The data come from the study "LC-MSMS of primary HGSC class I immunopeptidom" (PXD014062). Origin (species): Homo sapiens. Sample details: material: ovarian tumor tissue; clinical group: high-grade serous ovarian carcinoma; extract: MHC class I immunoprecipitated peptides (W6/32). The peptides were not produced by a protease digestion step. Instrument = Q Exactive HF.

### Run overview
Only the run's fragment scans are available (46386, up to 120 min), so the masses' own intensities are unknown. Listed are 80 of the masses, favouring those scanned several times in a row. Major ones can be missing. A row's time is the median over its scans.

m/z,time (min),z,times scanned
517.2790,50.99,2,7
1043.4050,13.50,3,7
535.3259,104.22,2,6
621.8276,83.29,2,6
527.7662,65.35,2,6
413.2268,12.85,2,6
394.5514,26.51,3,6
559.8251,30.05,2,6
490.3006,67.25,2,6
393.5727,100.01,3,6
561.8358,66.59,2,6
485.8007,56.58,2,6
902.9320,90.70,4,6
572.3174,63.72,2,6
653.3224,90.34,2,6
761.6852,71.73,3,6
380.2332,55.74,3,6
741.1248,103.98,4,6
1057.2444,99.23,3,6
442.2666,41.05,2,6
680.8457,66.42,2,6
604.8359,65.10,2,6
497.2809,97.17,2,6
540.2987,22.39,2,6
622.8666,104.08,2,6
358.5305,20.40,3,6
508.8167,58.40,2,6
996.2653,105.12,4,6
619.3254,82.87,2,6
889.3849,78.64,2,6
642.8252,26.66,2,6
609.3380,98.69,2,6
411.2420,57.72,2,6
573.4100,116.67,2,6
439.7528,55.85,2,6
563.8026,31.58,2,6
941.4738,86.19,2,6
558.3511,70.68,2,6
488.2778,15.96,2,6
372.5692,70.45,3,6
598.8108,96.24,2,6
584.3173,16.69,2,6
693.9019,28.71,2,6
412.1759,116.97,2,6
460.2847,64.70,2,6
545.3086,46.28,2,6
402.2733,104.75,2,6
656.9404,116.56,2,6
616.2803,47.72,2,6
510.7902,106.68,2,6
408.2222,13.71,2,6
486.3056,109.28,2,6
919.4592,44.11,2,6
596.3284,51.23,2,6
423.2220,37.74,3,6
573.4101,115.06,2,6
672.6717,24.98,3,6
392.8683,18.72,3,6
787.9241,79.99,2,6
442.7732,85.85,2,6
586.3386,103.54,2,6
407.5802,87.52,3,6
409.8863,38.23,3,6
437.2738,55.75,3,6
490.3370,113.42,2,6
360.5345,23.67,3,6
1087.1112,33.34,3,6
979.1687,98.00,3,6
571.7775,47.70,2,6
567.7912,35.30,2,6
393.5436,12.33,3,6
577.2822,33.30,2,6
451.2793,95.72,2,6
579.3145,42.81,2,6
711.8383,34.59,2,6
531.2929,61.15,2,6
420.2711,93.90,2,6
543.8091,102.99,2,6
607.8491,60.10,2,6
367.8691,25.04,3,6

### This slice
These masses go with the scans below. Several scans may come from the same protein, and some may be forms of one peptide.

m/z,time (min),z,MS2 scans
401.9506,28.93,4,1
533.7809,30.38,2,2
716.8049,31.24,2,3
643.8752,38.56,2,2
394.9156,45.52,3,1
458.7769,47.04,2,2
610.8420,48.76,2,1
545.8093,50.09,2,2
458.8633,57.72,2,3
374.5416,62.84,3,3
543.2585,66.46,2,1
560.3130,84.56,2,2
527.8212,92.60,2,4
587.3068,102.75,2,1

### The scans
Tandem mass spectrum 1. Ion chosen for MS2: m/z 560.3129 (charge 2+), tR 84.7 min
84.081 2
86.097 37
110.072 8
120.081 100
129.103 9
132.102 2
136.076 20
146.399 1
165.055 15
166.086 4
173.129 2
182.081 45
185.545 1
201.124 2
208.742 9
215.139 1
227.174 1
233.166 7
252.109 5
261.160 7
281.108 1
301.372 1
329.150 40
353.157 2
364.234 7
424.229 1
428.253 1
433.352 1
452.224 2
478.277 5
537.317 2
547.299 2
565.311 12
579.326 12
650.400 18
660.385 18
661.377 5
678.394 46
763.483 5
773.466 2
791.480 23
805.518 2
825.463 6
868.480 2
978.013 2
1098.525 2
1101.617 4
Labelled peaks: 182.081: y1 +Y; 329.150: y2 +F; 227.174: b2 +LL; 364.234: b3 +H; 478.277: b4 +N; 579.326: b5 +T; 678.394: b6 +V; 791.480: b7 +I; 660.385: b6-H2O; 773.466: b7-H2O; 650.400: a6; 763.483: a7; 173.129: int(TV-CO); 201.124: int(TV); 233.166: int(IF-CO); 252.109: int(HN); 261.160: int(IF); 353.157: int(HNT); 428.253: int(NTVI); 452.224: int(HNTV); 86.097: imm. L/I; 110.072: imm. H; 120.081: imm. F; 136.076: imm. Y
Candidates, best first:
  LLHNTVIFY | firm

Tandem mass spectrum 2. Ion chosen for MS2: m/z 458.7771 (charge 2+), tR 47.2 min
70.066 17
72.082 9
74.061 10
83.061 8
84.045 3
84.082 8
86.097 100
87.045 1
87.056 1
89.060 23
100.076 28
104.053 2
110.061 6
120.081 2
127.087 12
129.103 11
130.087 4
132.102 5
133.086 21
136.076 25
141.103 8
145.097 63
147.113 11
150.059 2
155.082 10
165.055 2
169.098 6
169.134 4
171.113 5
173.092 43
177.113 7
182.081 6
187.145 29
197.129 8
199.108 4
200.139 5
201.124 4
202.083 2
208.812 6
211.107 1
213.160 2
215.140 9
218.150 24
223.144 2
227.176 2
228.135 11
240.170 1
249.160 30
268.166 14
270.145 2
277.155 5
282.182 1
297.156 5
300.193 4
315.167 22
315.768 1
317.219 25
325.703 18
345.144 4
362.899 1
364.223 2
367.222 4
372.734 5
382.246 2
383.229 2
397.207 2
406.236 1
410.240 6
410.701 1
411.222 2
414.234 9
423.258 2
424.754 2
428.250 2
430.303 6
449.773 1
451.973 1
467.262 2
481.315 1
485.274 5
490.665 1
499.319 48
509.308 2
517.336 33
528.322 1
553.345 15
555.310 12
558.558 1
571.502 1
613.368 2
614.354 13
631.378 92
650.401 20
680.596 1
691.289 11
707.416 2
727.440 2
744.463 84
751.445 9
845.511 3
Labelled peaks: 147.113: y1 +K; 218.150: y2 +A; 317.219: y3 +V; 430.303: y4 +I; 517.336: y5 +S; 631.378: y6 +N; 744.463: y7 +L; 372.734: y7++; 845.511: y8 +T; 423.258: y8++; 173.092: b2 +AT; 129.103: y1-H2O; 130.087: y1-NH3; 200.139: y2-H2O; 201.124: y2-NH3; 300.193: y3-NH3; 499.319: y5-H2O; 613.368: y6-H2O; 614.354: y6-NH3; 727.440: y7-NH3; 364.223: y7-NH3++; 155.082: b2-H2O; 268.166: b3-H2O; 145.097: a2; 449.773: precursor-H2O++; 171.113: int(VA); 187.145: int(TL-CO); 197.129: int(TL-H2O); 202.083: int(NS); 213.160: int(IV); 215.140: int(TL); 228.135: int(LN); 297.156: int(LNS-H2O); 315.167: int(LNS); 414.234: int(NSIV); 428.250: int(LNSI); 72.082: imm. V; 74.061: imm. T; 84.082: imm. K-NH3; 86.097: imm. L/I; 87.056: imm. N
Candidates, best first:
  ATLNSIVAK | firm

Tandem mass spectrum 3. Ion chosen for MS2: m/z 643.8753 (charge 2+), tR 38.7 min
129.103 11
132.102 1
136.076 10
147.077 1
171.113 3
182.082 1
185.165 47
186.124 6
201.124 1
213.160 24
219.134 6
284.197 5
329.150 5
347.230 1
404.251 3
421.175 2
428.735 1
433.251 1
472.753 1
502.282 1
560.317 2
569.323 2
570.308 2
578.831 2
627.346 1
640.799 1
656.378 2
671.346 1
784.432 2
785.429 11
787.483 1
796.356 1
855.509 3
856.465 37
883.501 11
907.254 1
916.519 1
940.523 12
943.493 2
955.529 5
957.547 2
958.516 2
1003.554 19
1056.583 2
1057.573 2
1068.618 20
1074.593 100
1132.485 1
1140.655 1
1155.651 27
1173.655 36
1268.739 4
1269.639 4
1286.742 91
Labelled peaks: none
Candidates, best first: no reliable match

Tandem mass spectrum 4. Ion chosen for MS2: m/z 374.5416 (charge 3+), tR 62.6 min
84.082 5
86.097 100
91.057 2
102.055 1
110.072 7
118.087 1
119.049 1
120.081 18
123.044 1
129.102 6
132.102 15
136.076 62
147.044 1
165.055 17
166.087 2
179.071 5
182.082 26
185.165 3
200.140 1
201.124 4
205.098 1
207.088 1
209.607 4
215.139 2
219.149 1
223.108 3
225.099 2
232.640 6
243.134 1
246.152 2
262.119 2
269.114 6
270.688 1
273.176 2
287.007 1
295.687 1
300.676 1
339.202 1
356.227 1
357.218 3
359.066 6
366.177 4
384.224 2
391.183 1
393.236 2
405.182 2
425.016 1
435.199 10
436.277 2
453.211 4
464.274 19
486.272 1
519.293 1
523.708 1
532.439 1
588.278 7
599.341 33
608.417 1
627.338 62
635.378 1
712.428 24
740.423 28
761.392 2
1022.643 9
Labelled peaks: 182.082: y1 +Y; 269.114: y2 +S; 393.236: b3 +RVH; 464.274: b4 +A; 232.640: b4++; 627.338: b5 +Y; 740.423: b6 +I; 436.277: a4; 599.341: a5; 712.428: a6; 201.124: int(IS); 86.097: imm. L/I; 110.072: imm. H; 136.076: imm. Y
Candidates, best first:
  RVHAYIISY | firm

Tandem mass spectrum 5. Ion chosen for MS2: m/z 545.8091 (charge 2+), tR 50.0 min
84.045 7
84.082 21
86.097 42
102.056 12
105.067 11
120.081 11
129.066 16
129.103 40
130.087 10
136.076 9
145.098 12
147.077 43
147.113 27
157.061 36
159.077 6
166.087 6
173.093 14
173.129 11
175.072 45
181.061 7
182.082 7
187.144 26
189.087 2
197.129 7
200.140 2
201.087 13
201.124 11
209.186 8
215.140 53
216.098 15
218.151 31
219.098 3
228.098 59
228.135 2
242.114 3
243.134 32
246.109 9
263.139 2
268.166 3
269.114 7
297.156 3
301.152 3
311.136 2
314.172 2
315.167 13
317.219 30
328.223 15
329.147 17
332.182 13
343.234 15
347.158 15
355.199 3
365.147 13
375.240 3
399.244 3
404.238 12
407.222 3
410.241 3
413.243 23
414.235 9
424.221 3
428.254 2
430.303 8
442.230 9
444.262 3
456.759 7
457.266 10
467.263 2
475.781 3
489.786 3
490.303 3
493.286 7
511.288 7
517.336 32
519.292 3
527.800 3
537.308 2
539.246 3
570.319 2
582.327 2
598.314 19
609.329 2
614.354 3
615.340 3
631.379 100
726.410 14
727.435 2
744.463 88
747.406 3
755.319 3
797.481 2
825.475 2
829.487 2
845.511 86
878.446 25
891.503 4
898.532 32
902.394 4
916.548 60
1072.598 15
Compared with scan 2, this peptide measures about 174.06 Da heavier. Recurring here: scan 2's y1, y2, y3, y4, y5, y6, y7 and y8. Moved by the same mass: scan 2's b2 to 347.158 (b4 here).
Labelled peaks: 147.113: y1 +K; 218.151: y2 +A; 317.219: y3 +V; 430.303: y4 +I; 517.336: y5 +S; 631.379: y6 +N; 744.463: y7 +L; 845.511: y8 +T; 916.548: y9 +A; 175.072: b2 +SS; 246.109: b3 +A; 347.158: b4 +T; 129.103: y1-H2O; 130.087: y1-NH3; 200.140: y2-H2O; 201.124: y2-NH3; 614.354: y6-NH3; 727.435: y7-NH3; 898.532: y9-H2O; 493.286: y10-H2O++; 157.061: b2-H2O; 228.098: b3-H2O; 329.147: b4-H2O; 442.230: b5-H2O; 147.077: a2; 145.098: int(AT-CO); 159.077: int(SA); 173.093: int(AT); 187.144: int(TL-CO); 197.129: int(TL-H2O); 215.140: int(TL); 228.135: int(LN); 297.156: int(LNS-H2O); 315.167: int(LNS); 414.235: int(NSIV); 428.254: int(LNSI); 84.082: imm. K-NH3; 86.097: imm. L/I
Candidates, best first:
  SSATLNSIVAK | firm

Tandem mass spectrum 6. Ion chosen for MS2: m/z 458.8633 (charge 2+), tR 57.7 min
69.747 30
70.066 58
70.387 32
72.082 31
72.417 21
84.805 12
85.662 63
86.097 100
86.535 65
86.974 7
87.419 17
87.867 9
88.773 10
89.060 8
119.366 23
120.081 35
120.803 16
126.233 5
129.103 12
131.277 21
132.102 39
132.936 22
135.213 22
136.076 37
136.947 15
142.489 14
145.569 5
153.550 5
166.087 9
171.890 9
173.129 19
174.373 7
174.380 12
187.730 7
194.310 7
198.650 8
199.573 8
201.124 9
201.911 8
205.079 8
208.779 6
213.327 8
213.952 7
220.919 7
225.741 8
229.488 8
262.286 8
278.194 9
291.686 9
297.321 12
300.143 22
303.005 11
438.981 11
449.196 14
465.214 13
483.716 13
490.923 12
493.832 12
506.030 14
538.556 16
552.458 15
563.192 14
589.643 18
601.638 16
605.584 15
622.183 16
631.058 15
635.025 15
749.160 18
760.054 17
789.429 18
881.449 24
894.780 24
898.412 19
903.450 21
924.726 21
Labelled peaks: none
Candidates, best first: unidentified

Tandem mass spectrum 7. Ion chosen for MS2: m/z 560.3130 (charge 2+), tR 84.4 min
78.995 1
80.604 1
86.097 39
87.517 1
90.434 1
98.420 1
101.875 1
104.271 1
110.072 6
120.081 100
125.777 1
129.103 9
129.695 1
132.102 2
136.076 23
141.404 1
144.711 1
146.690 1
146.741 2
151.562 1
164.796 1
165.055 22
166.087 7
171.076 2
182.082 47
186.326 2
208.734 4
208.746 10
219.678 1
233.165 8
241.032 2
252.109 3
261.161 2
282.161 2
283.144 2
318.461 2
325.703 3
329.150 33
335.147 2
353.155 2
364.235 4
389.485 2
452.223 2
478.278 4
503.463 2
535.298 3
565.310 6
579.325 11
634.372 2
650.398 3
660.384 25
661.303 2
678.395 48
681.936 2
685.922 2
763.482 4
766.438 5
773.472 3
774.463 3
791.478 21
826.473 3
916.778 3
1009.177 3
The same precursor as scan 1 and at about the same time. Shared peaks include that scan's b3, b4, b5, b6, b7, y1 and y2.
Labelled peaks: 182.082: y1 +Y; 329.150: y2 +F; 364.235: b3 +LLH; 478.278: b4 +N; 579.325: b5 +T; 678.395: b6 +V; 791.478: b7 +I; 660.384: b6-H2O; 773.472: b7-H2O; 650.398: a6; 763.482: a7; 233.165: int(IF-CO); 252.109: int(HN); 261.161: int(IF); 335.147: int(HNT-H2O); 353.155: int(HNT); 452.223: int(HNTV); 86.097: imm. L/I; 110.072: imm. H; 120.081: imm. F; 136.076: imm. Y
Candidates, best first:
  LLHNTVIFY | firm

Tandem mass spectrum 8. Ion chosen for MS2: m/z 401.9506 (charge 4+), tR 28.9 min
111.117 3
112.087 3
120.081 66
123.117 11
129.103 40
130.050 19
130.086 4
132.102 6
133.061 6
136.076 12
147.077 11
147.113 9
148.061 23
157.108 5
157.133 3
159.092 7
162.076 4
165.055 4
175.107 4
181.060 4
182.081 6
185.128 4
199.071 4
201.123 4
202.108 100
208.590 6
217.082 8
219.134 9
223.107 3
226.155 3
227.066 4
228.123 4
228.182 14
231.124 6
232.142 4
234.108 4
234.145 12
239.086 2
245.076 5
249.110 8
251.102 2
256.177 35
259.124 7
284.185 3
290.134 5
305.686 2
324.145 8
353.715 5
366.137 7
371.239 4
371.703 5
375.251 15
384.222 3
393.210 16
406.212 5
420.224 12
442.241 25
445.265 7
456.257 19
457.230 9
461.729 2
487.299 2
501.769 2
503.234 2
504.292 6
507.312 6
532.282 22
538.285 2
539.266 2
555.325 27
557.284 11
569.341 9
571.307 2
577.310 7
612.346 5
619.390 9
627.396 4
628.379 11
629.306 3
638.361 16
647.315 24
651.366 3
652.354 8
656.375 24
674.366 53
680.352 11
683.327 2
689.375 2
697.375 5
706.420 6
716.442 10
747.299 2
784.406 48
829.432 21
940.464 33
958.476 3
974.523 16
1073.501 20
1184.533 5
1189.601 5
Labelled peaks: 147.113: y1 +K; 234.145: y2 +S; 420.224: y3 +W; 557.284: y4 +H; 371.703: y6++ +GK; 829.432: y7 +S; 958.476: y8 +E; 1073.501: y9 +D; 256.177: b2 +RV; 647.315: b5 +FED; 129.103: y1-H2O; 130.086: y1-NH3; 406.212: y7-H2O++; 940.464: y8-H2O; 1184.533: y10-H2O; 120.081: b2-NH3++; 629.306: b5-H2O; 228.182: a2; 375.251: a3; 112.087: imm. R-NH3; 159.092: imm. W
Candidates, best first:
  RVFEDESGKHWSK | firm

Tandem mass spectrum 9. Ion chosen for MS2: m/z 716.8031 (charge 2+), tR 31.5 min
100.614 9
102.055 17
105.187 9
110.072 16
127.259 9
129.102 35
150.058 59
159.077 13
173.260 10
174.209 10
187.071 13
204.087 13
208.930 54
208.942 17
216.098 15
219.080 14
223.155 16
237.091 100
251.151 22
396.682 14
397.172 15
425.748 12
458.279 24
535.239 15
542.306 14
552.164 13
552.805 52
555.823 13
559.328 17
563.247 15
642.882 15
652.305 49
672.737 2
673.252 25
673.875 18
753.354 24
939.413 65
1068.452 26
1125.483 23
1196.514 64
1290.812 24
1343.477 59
Labelled peaks: 150.058: y1 +M; 237.091: y2 +S; 251.151: b2 +HI; 652.305: b6; 753.354: b7 +T; 939.413: b9 +GE; 1068.452: b10 +E; 1125.483: b11 +G; 563.247: b11++; 1196.514: b12 +A; 219.080: y2-H2O; 396.682: b8-H2O++; 223.155: a2; 159.077: int(TG); 187.071: int(DA); 216.098: int(SQ); 102.055: imm. E; 110.072: imm. H
Candidates, best first:
  HISQDATGEEGASM | firm

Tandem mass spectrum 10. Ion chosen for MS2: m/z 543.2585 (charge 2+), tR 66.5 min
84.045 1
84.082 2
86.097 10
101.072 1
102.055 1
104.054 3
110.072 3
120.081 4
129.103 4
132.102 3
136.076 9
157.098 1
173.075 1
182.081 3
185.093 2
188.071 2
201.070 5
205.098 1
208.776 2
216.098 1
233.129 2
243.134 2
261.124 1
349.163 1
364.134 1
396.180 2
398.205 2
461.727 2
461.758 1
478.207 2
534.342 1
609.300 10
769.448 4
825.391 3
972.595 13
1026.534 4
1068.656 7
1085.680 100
Labelled peaks: 132.102: y1 +L; 398.205: y3 +HE; 609.300: y5 +PN; 825.391: y7 +CI; 461.727: y8++ +P; 261.124: b2 +YP; 364.134: b3 +C; 243.134: y2-H2O; 233.129: a2; 349.163: int(PNH); 478.207: int(PNHE); 84.045: imm. E-H2O; 86.097: imm. L/I; 102.055: imm. E; 110.072: imm. H; 136.076: imm. Y
Candidates, best first:
  YPCIPNHEL | firm

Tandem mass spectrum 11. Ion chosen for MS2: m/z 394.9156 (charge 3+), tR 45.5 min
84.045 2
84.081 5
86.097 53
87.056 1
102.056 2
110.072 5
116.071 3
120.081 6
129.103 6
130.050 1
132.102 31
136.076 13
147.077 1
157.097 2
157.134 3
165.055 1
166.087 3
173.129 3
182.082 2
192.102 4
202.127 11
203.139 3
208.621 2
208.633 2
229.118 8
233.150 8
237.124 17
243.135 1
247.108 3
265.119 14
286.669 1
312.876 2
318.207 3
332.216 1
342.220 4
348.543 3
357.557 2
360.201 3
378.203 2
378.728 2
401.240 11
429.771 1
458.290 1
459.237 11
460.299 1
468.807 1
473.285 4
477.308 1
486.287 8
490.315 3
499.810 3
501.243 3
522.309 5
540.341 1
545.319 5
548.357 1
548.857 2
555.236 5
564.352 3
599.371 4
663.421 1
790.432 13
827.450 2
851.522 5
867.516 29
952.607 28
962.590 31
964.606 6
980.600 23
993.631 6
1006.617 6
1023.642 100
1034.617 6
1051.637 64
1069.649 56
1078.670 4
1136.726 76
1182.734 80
Labelled peaks: none
Candidates, best first: not identified

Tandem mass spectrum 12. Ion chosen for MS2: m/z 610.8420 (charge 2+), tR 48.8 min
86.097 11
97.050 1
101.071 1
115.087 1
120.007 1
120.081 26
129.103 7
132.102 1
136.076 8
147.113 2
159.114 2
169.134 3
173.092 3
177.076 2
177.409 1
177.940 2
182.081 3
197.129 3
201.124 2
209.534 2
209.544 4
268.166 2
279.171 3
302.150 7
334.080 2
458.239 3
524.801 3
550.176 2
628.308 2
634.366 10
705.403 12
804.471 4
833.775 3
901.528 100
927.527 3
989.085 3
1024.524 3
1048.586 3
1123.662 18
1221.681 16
Labelled peaks: 147.113: y1 +K; 634.366: y5; 705.403: y6 +A; 804.471: y7 +V; 901.528: y8 +P; 1048.586: y9 +F; 524.801: y9++; 173.092: b2 +AT; 129.103: y1-H2O; 201.124: y2-NH3; 302.150: b3-H2O; 169.134: int(PV-CO); 197.129: int(PV); 268.166: int(PVA); 120.081: imm. F; 136.076: imm. Y
Candidates, best first:
  ATFPVAPRYAK | firm

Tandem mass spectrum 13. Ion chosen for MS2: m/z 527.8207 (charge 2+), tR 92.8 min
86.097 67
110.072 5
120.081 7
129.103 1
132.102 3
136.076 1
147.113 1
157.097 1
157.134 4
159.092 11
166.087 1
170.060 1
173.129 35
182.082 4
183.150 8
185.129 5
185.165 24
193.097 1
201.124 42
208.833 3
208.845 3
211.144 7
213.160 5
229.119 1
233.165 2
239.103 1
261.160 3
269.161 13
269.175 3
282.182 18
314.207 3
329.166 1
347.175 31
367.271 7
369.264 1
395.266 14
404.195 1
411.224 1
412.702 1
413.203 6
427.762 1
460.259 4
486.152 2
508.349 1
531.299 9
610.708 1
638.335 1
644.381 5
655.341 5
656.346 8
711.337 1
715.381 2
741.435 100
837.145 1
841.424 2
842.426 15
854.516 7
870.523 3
Labelled peaks: 147.113: y1 +K; 347.175: y3 +PC; 460.259: y4 +L; 531.299: y5 +A; 644.381: y6 +L; 741.435: y7 +P; 854.516: y8 +I; 427.762: y8++; 201.124: b2 +SI; 314.207: b3 +I; 129.103: y1-H2O; 329.166: y3-H2O; 173.129: a2; 157.134: int(LA-CO); 183.150: int(IP-CO); 185.129: int(LA); 211.144: int(IP); 282.182: int(PLA); 395.266: int(IPLA); 86.097: imm. L/I
Candidates, best first:
  SIIPLALPCK | firm

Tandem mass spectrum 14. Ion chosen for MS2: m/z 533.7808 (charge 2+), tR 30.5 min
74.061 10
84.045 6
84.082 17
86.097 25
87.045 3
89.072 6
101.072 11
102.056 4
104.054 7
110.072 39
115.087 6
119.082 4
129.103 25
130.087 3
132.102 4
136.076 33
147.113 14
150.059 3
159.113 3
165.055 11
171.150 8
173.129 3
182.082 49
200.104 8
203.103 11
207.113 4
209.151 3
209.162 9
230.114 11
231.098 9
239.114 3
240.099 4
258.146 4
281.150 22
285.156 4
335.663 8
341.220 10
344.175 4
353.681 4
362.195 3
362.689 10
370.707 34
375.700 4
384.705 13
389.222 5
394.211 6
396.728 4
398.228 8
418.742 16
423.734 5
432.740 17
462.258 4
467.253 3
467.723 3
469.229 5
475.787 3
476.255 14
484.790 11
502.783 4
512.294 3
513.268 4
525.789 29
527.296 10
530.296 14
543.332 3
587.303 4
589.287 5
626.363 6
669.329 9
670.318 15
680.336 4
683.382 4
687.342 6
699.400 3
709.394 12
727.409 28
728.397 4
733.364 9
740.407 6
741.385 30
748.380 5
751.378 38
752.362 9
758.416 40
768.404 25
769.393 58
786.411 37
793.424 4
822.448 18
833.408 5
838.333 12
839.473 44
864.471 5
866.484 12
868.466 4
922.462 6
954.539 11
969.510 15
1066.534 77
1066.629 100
Labelled peaks: 182.082: y1 +Y; 281.150: y2 +V; 687.342: b6; 344.175: b6++; 786.411: b7 +V; 476.255: y4-H2O; 239.114: b2-H2O; 240.099: b2-NH3; 669.329: b6-H2O; 670.318: b6-NH3; 335.663: b6-NH3++; 768.404: b7-H2O; 384.705: b7-H2O++; 101.072: a1; 758.416: a7; 74.061: imm. T; 84.045: imm. Q-NH3; 84.082: imm. K-NH3; 136.076: imm. Y
Candidates, best first:
  QQKSTNVVY | fair

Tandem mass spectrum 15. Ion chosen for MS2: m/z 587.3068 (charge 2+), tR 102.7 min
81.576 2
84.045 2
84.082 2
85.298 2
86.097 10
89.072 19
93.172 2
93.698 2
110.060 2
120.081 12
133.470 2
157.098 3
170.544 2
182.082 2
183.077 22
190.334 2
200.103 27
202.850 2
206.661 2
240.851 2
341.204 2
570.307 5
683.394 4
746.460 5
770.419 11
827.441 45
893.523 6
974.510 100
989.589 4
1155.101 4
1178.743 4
Labelled peaks: 570.307: y4; 683.394: y5 +I; 770.419: y6 +S; 827.441: y7 +G; 974.510: y8 +F; 200.103: b2 +AQ; 183.077: b2-NH3; 84.045: imm. Q-NH3; 86.097: imm. L/I; 120.081: imm. F
Candidates, best first:
  AQFGSIFRTF | firm

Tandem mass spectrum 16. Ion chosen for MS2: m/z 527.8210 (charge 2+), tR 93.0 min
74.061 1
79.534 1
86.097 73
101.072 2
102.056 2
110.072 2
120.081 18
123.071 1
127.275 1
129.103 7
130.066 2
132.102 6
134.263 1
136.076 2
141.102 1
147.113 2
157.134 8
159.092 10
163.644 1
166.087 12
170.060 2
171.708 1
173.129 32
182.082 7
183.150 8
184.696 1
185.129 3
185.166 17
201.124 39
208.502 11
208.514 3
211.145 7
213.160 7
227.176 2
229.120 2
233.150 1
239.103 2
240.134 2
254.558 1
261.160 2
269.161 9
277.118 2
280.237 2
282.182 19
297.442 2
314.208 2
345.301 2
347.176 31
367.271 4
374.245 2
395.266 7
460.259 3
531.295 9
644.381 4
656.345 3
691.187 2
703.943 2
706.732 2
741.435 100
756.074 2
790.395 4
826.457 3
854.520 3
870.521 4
Same precursor as scan 13 and at about the same time. The peaks in common include scan 13's b3, y1, y3, y4, y5, y6, y7 and y8.
Labelled peaks: 147.113: y1 +K; 347.176: y3 +PC; 460.259: y4 +L; 531.295: y5 +A; 644.381: y6 +L; 741.435: y7 +P; 854.520: y8 +I; 201.124: b2 +SI; 314.208: b3 +I; 129.103: y1-H2O; 173.129: a2; 157.134: int(LA-CO); 183.150: int(IP-CO); 185.129: int(LA); 211.145: int(IP); 227.176: int(II); 282.182: int(PLA); 395.266: int(IPLA); 86.097: imm. L/I
Candidates, best first:
  SIIPLALPCK | firm

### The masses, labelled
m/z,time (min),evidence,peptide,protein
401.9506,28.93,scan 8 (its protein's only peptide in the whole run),RVFEDESGKHWSK,DTD1 (rests on one peptide)
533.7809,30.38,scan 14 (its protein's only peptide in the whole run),QQKSTNVVY (uncertain),"PAPSS2, if the peptide is right (rests on one peptide)"
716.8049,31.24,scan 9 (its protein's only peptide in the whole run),HISQDATGEEGASM,NMD3 (rests on one peptide)
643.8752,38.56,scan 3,unknown,-
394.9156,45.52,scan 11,unknown,-
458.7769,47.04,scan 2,ATLNSIVAK,MYLIP
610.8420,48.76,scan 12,ATFPVAPRYAK,DHX37
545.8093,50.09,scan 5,SSATLNSIVAK,MYLIP
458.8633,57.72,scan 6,unknown,-
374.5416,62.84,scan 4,RVHAYIISY,EHD2
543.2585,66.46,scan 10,YPCIPNHEL,ZMYND11
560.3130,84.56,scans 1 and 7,LLHNTVIFY,ZMYND11
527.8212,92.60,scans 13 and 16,SIIPLALPCK,TNS1
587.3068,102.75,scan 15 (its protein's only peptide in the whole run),AQFGSIFRTF,NT5DC2 (rests on one peptide)

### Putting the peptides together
- Scans 1, 7 and 10: 2 peptides of Zinc finger MYND domain-containing protein 11 (ZMYND11, Q15326). These scans cover residues 223-231 and 275-283 of its 602 residues.
- Scans 2 and 5: 2 peptides of E3 ubiquitin-protein ligase MYLIP (MYLIP, Q8WY64). These scans cover residues 149-159 of its 445 residues.